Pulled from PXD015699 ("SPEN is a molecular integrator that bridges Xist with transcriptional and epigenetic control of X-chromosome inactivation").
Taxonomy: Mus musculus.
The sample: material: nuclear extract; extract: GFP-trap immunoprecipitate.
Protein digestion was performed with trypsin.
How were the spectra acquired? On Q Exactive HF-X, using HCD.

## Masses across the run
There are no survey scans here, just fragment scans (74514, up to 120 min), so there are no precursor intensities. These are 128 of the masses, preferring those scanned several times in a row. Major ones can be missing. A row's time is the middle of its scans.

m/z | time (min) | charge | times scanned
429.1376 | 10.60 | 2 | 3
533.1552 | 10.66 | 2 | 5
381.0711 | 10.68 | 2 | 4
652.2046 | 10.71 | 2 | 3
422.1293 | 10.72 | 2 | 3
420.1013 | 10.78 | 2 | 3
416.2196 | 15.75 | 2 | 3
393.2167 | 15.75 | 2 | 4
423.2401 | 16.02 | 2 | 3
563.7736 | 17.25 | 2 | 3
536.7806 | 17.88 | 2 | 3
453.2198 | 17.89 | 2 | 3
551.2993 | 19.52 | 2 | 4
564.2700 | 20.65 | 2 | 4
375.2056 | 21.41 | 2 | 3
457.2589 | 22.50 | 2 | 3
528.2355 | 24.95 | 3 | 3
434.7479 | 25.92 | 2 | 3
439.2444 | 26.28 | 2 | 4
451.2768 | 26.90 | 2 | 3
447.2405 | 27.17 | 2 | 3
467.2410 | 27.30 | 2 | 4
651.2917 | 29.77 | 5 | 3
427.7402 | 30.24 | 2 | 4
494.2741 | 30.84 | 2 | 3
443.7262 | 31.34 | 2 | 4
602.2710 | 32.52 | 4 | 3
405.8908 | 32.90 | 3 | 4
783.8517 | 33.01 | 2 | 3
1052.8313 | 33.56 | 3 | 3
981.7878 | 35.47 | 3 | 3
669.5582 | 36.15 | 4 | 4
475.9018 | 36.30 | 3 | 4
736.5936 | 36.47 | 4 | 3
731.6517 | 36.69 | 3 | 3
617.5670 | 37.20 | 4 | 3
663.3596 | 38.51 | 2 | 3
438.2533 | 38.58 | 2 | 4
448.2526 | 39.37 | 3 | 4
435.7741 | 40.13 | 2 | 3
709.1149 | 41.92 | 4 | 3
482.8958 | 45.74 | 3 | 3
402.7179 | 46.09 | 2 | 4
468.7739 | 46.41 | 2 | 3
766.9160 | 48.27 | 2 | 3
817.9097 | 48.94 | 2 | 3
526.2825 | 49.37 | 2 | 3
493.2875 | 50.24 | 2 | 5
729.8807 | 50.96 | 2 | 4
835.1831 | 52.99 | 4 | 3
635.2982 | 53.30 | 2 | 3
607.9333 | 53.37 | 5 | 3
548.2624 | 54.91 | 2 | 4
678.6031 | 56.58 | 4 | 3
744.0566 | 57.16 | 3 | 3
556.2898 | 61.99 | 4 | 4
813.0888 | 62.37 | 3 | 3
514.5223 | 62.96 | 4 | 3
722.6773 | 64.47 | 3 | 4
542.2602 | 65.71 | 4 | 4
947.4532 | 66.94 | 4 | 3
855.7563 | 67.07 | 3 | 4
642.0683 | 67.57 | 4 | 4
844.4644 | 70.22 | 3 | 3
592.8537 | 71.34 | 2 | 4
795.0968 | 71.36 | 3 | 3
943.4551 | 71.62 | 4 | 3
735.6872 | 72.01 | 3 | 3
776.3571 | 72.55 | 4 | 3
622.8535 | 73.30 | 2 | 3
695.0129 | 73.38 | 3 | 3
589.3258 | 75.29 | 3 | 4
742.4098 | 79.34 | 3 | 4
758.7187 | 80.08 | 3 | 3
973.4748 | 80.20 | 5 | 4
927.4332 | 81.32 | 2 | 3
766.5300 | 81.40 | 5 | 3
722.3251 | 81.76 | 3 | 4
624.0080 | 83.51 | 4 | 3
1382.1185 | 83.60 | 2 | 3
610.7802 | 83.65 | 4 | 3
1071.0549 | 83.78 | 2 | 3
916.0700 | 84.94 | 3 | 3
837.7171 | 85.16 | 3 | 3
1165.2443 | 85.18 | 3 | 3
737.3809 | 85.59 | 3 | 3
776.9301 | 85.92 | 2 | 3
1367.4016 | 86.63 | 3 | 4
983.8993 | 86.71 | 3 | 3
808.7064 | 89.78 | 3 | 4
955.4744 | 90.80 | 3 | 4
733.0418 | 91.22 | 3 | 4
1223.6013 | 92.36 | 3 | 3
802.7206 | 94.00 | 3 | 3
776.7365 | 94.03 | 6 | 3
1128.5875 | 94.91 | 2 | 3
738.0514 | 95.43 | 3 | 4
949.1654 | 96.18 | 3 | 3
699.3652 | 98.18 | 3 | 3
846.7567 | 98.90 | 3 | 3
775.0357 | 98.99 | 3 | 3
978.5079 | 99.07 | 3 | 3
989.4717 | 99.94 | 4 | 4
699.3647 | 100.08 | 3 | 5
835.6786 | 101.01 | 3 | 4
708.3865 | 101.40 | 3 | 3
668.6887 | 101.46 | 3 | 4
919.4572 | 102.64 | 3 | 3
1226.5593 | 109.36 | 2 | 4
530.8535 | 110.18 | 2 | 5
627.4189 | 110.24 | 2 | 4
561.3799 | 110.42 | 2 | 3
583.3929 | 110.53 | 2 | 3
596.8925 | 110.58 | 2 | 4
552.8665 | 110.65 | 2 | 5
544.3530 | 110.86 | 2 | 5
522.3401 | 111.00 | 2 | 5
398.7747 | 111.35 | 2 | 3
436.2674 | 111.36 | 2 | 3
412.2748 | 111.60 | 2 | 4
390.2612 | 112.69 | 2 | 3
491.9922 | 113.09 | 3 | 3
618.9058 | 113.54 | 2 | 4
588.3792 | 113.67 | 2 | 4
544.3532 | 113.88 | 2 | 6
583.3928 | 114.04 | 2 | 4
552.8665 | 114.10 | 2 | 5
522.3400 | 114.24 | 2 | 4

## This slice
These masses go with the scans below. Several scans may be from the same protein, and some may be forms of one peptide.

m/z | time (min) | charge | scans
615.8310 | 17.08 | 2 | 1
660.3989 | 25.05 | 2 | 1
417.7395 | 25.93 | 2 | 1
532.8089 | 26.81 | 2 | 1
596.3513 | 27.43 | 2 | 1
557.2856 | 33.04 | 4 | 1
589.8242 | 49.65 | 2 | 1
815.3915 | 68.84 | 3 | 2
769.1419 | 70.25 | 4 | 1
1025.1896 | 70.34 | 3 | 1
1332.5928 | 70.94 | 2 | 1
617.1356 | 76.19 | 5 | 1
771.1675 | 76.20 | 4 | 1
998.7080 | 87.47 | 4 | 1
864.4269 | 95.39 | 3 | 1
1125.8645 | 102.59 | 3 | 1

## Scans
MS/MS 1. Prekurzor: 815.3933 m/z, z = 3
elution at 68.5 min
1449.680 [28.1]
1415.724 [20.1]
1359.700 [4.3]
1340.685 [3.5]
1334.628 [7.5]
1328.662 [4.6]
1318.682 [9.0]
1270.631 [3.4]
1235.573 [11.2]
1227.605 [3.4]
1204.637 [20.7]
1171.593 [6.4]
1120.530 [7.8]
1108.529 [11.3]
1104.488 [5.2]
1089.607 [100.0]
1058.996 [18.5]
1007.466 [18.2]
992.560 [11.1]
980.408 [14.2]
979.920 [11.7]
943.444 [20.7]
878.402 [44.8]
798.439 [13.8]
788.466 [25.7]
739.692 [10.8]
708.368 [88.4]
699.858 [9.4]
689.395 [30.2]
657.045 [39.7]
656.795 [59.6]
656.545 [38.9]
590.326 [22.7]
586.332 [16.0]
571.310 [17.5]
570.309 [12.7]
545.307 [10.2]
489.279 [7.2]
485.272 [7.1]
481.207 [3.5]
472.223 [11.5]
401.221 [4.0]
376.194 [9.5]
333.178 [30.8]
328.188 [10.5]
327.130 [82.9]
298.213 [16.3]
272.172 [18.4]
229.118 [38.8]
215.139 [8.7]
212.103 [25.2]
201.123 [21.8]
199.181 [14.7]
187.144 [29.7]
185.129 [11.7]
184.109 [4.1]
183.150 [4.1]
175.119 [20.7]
Peak identities:
mz,ion
1227.605,y9
1340.685,y10
943.444,y15(2+)
1058.996,y17(2+)
1108.529,y18(2+)
229.118,b2
328.188,b3
1104.488,b10
201.123,a2
Peptide call: VEVCKDESVDLEEFRNYLEK 0.90

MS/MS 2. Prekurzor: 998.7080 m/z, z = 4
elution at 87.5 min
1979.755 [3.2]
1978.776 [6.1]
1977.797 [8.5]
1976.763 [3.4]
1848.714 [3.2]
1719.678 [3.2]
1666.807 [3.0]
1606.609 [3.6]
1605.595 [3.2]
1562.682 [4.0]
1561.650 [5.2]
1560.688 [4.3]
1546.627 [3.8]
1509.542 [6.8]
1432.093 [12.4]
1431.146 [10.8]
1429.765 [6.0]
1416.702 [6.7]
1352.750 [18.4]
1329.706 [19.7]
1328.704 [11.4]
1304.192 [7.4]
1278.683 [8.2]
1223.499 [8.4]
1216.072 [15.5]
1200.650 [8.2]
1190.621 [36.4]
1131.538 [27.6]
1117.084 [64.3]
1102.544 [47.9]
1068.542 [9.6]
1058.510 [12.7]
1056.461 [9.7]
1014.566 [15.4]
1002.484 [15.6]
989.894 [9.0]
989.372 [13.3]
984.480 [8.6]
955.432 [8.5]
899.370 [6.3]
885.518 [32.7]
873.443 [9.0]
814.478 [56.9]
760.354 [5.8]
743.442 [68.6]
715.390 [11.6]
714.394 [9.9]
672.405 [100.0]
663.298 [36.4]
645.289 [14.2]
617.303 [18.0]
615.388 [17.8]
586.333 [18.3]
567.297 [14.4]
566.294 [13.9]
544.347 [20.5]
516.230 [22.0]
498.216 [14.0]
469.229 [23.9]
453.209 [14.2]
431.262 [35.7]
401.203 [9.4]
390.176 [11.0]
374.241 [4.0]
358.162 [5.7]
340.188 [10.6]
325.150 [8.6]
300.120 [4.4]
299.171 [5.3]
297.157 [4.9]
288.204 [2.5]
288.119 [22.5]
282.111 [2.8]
Peak identities:
mz,ion
374.241,y3
431.262,y4
544.347,y5
615.388,y6
672.405,y7
743.442,y8
814.478,y9
885.518,y10
1014.566,y11
1352.750,y15
1216.072,y26(2+)
1431.146,y30(2+)
288.119,b3
401.203,b4
516.230,b5
663.298,b6
760.354,b7
873.443,b8
1002.484,b9
498.216,b5-18
645.289,b6-18
984.480,b9-18
282.111,int PDS-18
299.171,int LGQ
300.120,int PDS
340.188,int PLE
358.162,int ELD
469.229,int PLEE
Peptide call: SAELDFPLEEPDSMGGDSGSMDEKDPLGAEAAAGALGQVK 0.90
Probable second peptide in the scan: NFQNIFPPSATLHLSNIPPSVTMDDLK, 3+, precursor 999.51. Ions: b3 390.176, b5 617.303, y10 1102.544, y13 1416.702

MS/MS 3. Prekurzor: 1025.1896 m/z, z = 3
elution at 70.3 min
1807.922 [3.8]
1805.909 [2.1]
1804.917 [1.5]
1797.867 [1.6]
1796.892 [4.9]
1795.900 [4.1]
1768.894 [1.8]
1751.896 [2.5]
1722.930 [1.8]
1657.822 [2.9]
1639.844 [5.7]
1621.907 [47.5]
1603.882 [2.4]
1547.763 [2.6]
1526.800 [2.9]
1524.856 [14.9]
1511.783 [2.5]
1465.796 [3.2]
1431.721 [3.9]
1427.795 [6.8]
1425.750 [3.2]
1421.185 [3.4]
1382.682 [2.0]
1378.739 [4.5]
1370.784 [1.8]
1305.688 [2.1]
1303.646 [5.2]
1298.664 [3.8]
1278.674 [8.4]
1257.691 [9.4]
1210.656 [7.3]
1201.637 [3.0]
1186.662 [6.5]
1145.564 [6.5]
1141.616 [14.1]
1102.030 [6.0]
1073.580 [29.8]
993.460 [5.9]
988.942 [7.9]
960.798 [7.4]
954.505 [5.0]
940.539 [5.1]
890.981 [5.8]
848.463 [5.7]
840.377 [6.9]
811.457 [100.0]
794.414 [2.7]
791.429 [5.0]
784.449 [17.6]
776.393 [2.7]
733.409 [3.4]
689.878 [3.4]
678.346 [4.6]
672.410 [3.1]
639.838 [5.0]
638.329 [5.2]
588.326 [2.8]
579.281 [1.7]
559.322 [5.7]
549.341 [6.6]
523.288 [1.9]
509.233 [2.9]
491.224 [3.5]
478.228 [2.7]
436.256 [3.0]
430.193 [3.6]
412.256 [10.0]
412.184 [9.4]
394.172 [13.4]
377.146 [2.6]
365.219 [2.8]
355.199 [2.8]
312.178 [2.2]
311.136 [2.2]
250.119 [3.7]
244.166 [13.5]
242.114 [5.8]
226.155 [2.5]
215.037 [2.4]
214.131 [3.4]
Peak identities:
mz,ion
312.178,y2
588.326,y4
784.449,y6
940.539,y8
1141.616,y10
1278.674,y11
639.838,y11(2+)
1425.750,y12
1526.800,y13
1657.822,y14
214.131,b2
638.329,b6
848.463,b8
1303.646,b12
1547.763,b14
1795.900,b16
1145.564,b21(2+)
1639.844,y14-18
1796.892,b16 M+1
Peptide call: GRPPTEPLPDGWIMTFHNSGVPVYLHR 0.99

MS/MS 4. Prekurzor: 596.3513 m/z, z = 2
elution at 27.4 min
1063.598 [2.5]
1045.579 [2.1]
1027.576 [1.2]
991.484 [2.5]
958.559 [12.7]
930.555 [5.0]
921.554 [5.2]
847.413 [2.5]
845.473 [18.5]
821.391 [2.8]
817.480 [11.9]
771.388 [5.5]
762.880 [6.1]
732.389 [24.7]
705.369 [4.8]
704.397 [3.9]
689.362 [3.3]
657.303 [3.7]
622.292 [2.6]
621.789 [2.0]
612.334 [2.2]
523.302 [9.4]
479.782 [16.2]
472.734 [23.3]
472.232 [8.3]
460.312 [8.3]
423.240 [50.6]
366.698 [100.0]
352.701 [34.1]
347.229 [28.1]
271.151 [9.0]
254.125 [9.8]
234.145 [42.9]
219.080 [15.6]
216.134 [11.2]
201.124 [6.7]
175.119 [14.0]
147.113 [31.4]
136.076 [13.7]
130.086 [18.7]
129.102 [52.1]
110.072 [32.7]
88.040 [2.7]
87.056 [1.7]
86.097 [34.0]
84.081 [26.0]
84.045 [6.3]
Peak identities:
mz,ion
147.113,y1
234.145,y2
347.229,y3
460.312,y4
921.554,y8
271.151,b2
732.389,b6
366.698,b6(2+)
845.473,b7
423.240,b7(2+)
958.559,b8
479.782,b8(2+)
523.302,b9(2+)
129.102,y1-18
130.086,y1-17
216.134,y2-18
254.125,b2-17
1027.576,b9-18
87.056,a1
704.397,a6
817.480,a7
201.124,int LS
84.081,Imm-K-17
86.097,Imm-L/I
110.072,Imm-H
Peptide call: NRPNLHILSK 0.99

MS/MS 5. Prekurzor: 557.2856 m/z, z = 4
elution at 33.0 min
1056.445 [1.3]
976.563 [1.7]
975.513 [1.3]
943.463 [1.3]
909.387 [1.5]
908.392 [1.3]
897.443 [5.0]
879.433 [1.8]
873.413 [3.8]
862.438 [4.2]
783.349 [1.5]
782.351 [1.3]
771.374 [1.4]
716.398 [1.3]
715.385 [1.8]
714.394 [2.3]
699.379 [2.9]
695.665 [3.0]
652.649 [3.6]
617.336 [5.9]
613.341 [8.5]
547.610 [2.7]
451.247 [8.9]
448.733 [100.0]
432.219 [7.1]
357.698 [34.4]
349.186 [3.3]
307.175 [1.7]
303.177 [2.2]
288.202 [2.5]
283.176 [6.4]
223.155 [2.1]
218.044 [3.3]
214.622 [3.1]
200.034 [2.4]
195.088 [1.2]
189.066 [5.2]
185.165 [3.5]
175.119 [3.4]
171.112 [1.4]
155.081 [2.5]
Peak identities: nothing assigned
Peptide call: unidentified

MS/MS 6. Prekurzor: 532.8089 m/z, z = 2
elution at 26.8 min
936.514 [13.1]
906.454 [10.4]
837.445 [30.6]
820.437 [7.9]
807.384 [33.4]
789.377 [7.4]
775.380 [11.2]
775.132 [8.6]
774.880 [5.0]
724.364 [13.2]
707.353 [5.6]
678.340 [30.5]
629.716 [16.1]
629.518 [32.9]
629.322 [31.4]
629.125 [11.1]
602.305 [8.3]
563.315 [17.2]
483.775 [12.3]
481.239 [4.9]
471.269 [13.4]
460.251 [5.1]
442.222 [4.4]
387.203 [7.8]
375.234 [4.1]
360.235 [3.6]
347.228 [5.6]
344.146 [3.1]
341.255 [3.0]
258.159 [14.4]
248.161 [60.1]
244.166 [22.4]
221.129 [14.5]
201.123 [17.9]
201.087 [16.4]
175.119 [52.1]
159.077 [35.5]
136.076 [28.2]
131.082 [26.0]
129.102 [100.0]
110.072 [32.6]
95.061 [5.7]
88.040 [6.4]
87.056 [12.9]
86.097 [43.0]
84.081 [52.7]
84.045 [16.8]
Peak identities:
mz,ion
175.119,y1
460.251,y4
724.364,y6
837.445,y7
936.514,y8
341.255,b3
84.045,Imm-E-18
84.081,Imm-K-17
86.097,Imm-L/I
136.076,Imm-Y
Peptide call: KVLYTGVER 0.99

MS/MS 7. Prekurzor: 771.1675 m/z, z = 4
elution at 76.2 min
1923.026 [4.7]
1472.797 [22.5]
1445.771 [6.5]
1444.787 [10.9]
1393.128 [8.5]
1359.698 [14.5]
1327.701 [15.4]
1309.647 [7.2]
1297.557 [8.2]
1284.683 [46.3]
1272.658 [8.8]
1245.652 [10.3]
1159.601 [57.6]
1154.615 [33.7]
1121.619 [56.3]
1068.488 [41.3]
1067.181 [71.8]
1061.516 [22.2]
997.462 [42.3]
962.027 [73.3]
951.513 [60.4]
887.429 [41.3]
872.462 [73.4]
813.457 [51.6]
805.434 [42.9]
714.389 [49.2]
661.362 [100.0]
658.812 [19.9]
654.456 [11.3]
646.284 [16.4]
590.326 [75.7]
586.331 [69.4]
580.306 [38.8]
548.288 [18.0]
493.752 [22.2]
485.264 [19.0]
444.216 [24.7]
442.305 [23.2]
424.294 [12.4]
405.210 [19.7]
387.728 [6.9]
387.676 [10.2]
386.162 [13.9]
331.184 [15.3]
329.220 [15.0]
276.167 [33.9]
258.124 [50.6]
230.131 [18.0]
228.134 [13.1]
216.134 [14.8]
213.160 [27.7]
Peak identities:
mz,ion
276.167,y2
405.210,y3
590.326,y5
661.362,y6
331.184,y6(2+)
387.728,y7(2+)
1159.601,y11
580.306,y11(2+)
548.288,b4
872.462,b7
485.264,b8(2+)
1245.652,b10
1359.698,b11
1472.797,b12
805.434,b13(2+)
1923.026,b16
962.027,b16(2+)
1154.615,b20(2+)
951.513,b8-18
1445.771,b26-17(2+)
1444.787,a12
228.134,int LN
Peptide call: DYRIPLNPYLNLHSLLPSSNLAGKETR 0.99

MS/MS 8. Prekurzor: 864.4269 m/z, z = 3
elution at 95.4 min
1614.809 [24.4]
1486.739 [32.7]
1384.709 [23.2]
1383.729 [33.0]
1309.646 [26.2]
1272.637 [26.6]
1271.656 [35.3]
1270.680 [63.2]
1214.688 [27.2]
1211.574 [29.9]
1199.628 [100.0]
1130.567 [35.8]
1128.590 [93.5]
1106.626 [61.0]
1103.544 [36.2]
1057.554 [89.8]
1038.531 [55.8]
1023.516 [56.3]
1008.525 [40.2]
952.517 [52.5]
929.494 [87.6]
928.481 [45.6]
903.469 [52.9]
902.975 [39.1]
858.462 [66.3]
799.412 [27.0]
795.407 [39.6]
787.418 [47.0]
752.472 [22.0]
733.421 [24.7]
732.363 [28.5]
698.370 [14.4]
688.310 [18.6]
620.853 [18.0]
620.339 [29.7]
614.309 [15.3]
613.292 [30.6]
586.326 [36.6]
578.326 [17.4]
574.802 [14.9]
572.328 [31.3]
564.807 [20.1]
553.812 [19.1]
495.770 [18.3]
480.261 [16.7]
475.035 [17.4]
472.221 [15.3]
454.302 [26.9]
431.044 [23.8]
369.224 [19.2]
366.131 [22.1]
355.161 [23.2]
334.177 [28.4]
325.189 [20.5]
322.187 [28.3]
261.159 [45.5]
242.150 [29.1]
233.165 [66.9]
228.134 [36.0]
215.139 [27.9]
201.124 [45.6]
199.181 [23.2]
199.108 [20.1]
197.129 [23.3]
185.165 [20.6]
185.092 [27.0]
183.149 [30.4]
Peak identities:
mz,ion
322.187,y2
572.328,y4
787.418,y6
858.462,y7
929.494,y8
1057.554,y9
1128.590,y10
564.807,y10(2+)
1199.628,y11
1270.680,y12
1383.729,y13
1486.739,y14
1614.809,y15
928.481,y17(2+)
334.177,b3
799.412,y15-17(2+)
366.131,int YSD
Peptide call: GLYSDAELQQCLAAAQAASQHIFR 0.99

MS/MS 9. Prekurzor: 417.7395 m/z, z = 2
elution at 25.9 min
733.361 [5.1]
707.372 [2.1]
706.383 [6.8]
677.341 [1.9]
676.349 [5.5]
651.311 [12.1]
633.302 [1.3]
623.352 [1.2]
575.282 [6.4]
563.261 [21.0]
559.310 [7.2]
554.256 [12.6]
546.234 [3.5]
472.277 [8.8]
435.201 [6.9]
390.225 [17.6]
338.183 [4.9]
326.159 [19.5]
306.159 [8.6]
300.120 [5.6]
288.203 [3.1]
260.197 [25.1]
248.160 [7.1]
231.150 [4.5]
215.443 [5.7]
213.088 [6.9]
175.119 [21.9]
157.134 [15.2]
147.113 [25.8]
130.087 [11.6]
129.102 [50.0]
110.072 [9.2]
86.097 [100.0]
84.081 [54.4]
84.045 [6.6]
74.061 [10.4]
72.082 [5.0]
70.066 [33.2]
Peak identities:
mz,ion
147.113,y1
260.197,y2
472.277,y4
559.310,y5
706.383,y6
575.282,b5
129.102,y1-18
130.087,y1-17
213.088,int PD
300.120,int SPD
70.066,Imm-P
84.081,Imm-K-17
86.097,Imm-L/I
Peptide call: KFSPDLK 0.99

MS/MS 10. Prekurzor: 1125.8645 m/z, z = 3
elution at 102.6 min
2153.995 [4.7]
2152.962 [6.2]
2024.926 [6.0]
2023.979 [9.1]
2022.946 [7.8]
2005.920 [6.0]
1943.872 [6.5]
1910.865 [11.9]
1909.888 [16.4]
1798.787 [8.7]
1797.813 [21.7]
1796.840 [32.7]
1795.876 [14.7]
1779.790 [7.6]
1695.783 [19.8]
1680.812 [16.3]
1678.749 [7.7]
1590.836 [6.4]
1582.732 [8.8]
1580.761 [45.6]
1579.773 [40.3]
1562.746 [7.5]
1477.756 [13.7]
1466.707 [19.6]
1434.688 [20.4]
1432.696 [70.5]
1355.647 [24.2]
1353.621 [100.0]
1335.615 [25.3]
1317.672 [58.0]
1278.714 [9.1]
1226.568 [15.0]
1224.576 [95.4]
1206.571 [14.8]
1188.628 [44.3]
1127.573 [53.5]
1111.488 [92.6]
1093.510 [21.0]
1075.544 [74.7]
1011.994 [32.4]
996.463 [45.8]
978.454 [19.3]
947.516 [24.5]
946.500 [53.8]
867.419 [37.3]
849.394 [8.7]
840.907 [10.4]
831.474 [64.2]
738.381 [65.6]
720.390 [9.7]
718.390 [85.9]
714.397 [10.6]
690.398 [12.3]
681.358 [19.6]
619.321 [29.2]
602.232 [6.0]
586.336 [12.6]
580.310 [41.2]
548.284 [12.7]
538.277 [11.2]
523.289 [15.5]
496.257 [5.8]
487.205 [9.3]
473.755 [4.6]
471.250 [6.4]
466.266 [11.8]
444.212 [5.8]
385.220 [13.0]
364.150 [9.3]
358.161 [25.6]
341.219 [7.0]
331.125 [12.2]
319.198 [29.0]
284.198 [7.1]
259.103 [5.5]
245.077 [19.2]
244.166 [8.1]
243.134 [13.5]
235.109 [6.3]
Peak identities:
mz,ion
319.198,y3
466.266,y4
523.289,y5
580.310,y6
681.358,y7
738.381,y8
867.419,y9
996.463,y10
1111.488,y11
1224.576,y12
1353.621,y13
1466.707,y14
1580.761,y15
1695.783,y16
385.220,b3
548.284,b4
619.321,b5
718.390,b6
831.474,b7
946.500,b8
473.755,b8(2+)
1075.544,b9
538.277,b9(2+)
1188.628,b10
1317.672,b11
1432.696,b12
1579.773,b13
1680.812,b14
840.907,b14(2+)
1909.888,b16
1011.994,b17(2+)
978.454,y10-18
1206.571,y12-18
1335.615,y13-18
1678.749,y16-17
1779.790,y17-17
1562.746,b13-17
690.398,a6
235.109,int YA
243.134,int EL
245.077,int DE
284.198,int AVL
331.125,int TDN
358.161,int LDE
364.150,int EYA
444.212,int TDNL
487.205,int DELE
Peptide call: RVEYAVLDELEDFTDNLELDEEGTGGFTAK 0.99

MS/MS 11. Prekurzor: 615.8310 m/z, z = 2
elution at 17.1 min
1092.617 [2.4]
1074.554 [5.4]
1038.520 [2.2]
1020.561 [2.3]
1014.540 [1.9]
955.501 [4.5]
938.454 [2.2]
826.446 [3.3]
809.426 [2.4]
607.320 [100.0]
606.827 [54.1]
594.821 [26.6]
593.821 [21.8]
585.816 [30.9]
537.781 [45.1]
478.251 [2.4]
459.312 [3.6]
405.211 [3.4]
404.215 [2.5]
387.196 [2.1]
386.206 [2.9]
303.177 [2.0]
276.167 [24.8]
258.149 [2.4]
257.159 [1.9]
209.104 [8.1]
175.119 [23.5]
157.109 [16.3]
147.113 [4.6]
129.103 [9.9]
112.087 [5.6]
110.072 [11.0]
Peak identities:
mz,ion
175.119,y1
276.167,y2
405.211,y3
1074.554,y9
537.781,y9(2+)
826.446,b7
955.501,b8
478.251,b8(2+)
157.109,y1-18
387.196,y3-18
809.426,b7-17
606.827,parent-18(2+)
607.320,parent-17(2+)
112.087,Imm-R-17
Peptide call: RLAAEREETR 0.90

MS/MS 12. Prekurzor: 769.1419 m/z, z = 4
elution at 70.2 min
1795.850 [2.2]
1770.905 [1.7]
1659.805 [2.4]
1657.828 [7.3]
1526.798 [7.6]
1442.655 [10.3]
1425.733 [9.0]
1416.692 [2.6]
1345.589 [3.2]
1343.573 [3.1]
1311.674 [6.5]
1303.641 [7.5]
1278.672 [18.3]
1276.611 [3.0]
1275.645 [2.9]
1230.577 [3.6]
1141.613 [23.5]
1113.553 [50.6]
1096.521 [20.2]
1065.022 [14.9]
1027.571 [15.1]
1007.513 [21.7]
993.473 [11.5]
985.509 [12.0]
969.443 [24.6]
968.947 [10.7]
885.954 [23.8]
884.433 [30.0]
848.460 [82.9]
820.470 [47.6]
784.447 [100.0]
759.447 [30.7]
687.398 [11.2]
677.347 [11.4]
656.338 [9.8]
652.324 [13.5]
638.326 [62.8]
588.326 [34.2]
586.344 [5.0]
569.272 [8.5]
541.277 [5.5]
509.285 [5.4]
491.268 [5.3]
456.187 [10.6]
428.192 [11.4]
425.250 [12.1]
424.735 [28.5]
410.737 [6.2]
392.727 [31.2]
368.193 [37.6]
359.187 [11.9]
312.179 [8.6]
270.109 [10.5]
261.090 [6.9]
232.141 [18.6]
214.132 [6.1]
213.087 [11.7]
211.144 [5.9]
The same neutral mass as scan 3, in a different charge state and at about the same time. Recurring here: scan 3's y2, y4, y6, y10, y11, y12, y13 and y14.
Peak identities:
mz,ion
312.179,y2
588.326,y4
687.398,y5
784.447,y6
392.727,y6(2+)
1027.571,y9
1141.613,y10
1278.672,y11
1425.733,y12
1526.798,y13
1657.828,y14
1770.905,y15
885.954,y15(2+)
1007.513,y17(2+)
1065.022,y18(2+)
1113.553,y19(2+)
214.132,b2
509.285,b5
638.326,b6
368.193,b7(2+)
848.460,b8
424.735,b8(2+)
1303.641,b12
652.324,b12(2+)
491.268,b5-18
359.187,b7-18(2+)
820.470,a8
1275.645,a12
211.144,int PL
213.087,int PD
270.109,int PDG
456.187,int PDGW
569.272,int PDGWI
Peptide call: GRPPTEPLPDGWIMTFHNSGVPVYLHR 0.99

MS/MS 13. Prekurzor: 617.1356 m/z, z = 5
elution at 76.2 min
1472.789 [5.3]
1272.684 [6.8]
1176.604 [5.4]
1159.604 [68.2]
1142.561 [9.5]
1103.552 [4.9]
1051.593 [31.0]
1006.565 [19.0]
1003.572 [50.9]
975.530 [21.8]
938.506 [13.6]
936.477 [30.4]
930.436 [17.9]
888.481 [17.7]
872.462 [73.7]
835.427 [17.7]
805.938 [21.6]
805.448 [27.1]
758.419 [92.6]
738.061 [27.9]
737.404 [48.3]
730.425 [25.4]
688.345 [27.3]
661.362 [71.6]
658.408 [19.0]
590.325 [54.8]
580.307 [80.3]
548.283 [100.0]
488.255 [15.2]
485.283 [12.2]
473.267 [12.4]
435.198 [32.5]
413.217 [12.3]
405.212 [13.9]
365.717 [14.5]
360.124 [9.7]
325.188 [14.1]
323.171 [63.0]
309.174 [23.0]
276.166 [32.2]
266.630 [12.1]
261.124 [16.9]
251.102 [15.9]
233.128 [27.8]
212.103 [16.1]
The same neutral mass as scan 7, in a different charge state and at about the same time. The peaks in common include scan 7's b7, b12, y2, y3, y5, y6, y11 and y11(2+).
Peak identities:
mz,ion
276.166,y2
405.212,y3
590.325,y5
661.362,y6
975.530,y9
1159.604,y11
580.307,y11(2+)
1272.684,y12
737.404,y20(3+)
435.198,b3
548.283,b4
323.171,b5(2+)
758.419,b6
872.462,b7
1472.789,b12
251.102,a2
730.425,a6
212.103,int NP
233.128,int PY-28
261.124,int PY
325.188,int PLN
Peptide call: DYRIPLNPYLNLHSLLPSSNLAGKETR 0.99

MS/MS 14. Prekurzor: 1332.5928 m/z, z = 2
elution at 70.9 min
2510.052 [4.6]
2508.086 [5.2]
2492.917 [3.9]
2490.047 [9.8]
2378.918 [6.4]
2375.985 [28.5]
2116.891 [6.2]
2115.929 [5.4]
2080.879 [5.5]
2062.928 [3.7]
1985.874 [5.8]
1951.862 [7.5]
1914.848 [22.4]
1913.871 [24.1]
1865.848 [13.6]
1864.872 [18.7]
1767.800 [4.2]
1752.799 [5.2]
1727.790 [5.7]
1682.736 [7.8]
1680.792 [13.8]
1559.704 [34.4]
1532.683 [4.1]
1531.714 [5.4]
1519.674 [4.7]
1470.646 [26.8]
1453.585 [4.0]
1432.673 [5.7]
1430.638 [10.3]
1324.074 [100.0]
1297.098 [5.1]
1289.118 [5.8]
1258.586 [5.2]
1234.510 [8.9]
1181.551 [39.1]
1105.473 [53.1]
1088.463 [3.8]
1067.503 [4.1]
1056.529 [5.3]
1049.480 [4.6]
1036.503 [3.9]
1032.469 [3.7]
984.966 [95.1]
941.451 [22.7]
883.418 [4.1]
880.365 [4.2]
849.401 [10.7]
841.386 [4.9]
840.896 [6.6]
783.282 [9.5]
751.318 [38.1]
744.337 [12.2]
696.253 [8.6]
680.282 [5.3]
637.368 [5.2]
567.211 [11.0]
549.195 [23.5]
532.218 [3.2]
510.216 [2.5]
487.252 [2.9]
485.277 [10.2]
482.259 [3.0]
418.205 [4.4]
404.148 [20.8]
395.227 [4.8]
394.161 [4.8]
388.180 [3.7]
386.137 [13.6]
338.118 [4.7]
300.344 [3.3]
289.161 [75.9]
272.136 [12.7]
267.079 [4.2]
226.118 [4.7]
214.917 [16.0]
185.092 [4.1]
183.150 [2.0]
Peak identities:
mz,ion
289.161,y2
418.205,y3
680.282,y5
751.318,y6
880.365,y7
1105.473,y10
1234.510,y11
744.337,y13(2+)
849.401,y15(2+)
941.451,y17(2+)
984.966,y18(2+)
1049.480,y19(2+)
1181.551,y21(2+)
404.148,b3
567.211,b4
696.253,b5
783.282,b6
1430.638,b12
1559.704,b13
1727.790,b15
1913.871,b17
2115.929,b19
2375.985,b21
2490.047,b22
272.136,y2-17
532.218,y4-17
1088.463,y10-17
1470.646,y13-17
1680.792,y15-17
840.896,y15-17(2+)
1864.872,y17-17
386.137,b3-18
549.195,b4-18
1767.800,b16-17
1531.714,a13
1324.074,parent-17(2+)
185.092,int SP
226.118,int PAG
394.161,int ETY
395.227,int PSPL
Peptide call: [Acetyl]-METYESPSPLPREPAGEAMMENR 0.99

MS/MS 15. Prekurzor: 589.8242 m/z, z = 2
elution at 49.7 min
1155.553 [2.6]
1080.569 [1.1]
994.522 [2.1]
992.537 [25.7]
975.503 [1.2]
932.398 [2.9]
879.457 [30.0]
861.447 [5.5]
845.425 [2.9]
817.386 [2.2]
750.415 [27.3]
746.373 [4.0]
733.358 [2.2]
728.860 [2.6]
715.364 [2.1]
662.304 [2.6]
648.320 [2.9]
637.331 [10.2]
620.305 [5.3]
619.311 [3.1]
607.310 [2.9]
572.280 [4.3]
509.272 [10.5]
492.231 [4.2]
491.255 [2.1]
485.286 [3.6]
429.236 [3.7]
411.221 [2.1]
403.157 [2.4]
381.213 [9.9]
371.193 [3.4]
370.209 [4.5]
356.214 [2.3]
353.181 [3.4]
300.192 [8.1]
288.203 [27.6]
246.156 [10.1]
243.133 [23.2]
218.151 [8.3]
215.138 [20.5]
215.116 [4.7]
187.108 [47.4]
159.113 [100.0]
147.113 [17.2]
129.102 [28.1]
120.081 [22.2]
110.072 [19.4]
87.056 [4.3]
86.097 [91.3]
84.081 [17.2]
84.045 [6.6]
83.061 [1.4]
Peak identities:
mz,ion
147.113,y1
218.151,y2
381.213,y3
509.272,y4
637.331,y5
750.415,y6
879.457,y7
992.537,y8
187.108,b2
300.192,b3
429.236,b4
129.102,y1-18
620.305,y5-17
861.447,y7-18
411.221,b4-18
159.113,a2
215.138,int IE-28
243.133,int IE
353.181,int ELQ-18
370.209,int LQQ
371.193,int ELQ
84.045,Imm-E-18
84.081,Imm-K-17
86.097,Imm-L/I
Peptide call: SVIELQQYAK 0.99

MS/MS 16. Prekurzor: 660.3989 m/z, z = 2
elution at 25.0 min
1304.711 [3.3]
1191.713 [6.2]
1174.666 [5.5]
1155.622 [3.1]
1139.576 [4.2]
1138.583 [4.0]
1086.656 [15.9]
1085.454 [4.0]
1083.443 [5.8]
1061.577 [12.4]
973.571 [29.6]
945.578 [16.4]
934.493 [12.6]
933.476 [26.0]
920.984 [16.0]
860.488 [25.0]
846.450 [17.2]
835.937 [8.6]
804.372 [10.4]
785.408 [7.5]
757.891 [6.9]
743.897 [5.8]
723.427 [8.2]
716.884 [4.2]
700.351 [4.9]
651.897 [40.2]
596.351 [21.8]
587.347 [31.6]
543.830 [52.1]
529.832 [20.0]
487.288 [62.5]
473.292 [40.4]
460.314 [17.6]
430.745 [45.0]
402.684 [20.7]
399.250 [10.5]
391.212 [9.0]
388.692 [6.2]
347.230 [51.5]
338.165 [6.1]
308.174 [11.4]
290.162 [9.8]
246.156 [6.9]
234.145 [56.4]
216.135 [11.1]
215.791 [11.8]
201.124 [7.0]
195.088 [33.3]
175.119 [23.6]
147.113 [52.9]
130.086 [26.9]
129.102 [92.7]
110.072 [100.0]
Compared with scan 4, this peptide measures about 128.10 Da heavier. Shared peaks include that scan's y1, y2, y3 and y4. Shifted by that mass, divided by the ion's charge: scan 4's b2 to 399.250 (b3 here), b6 to 860.488 (b7 here), b6(2+) to 430.745 (b7(2+) here), b7 to 973.571 (b8 here), b7(2+) to 487.288 (b8(2+) here).
Peak identities:
mz,ion
147.113,y1
234.145,y2
347.230,y3
460.314,y4
596.351,y10(2+)
399.250,b3
723.427,b6
860.488,b7
430.745,b7(2+)
973.571,b8
487.288,b8(2+)
1086.656,b9
543.830,b9(2+)
587.347,b10(2+)
129.102,y1-18
130.086,y1-17
216.135,y2-18
1174.666,y10-17
945.578,a8
201.124,int LS
110.072,Imm-H
Peptide call: KNRPNLHILSK 0.99
Probable second peptide in the scan: HGLTHEELKSPREPGYK, 3+, precursor 660.01. Ions: b2 195.088, b3 308.174, y7 846.450, y8 933.476, y9 1061.577

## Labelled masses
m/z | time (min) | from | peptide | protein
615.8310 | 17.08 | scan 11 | RLAAEREETR | Dgcr8
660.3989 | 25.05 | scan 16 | KNRPNLHILSK | Dgcr8
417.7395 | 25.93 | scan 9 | KFSPDLK | Dgcr8
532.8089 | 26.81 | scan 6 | KVLYTGVER | Dgcr8
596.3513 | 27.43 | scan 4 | NRPNLHILSK | Dgcr8
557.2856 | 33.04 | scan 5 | unlabelled | -
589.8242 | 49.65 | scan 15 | SVIELQQYAK | Dgcr8
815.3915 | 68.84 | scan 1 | VEVCKDESVDLEEFRNYLEK | Dgcr8
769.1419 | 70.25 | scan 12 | GRPPTEPLPDGWIMTFHNSGVPVYLHR | Dgcr8
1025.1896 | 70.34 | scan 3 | GRPPTEPLPDGWIMTFHNSGVPVYLHR | Dgcr8
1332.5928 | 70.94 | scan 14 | [Acetyl]-METYESPSPLPREPAGEAMMENR | Dgcr8
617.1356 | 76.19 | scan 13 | DYRIPLNPYLNLHSLLPSSNLAGKETR | Raver1
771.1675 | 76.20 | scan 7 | DYRIPLNPYLNLHSLLPSSNLAGKETR | Raver1
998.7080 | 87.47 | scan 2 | SAELDFPLEEPDSMGGDSGSMDEKDPLGAEAAAGALGQVK | Dgcr8
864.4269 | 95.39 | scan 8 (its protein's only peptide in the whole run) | GLYSDAELQQCLAAAQAASQHIFR | Exosc5 (rests on one peptide)
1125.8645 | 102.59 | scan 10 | RVEYAVLDELEDFTDNLELDEEGTGGFTAK | Dgcr8

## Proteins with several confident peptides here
- Scans 1, 2, 3, 4, 6, 9, 10, 11, 12, 14, 15 and 16: 11 peptides of Microprocessor complex subunit DGCR8 (Dgcr8, Q9EQM6). These scans cover residues 1-23, 107-113, 134-142, 193-222, 296-322, 385-424, 427-446, 714-734 and 741-750 of its 773 residues.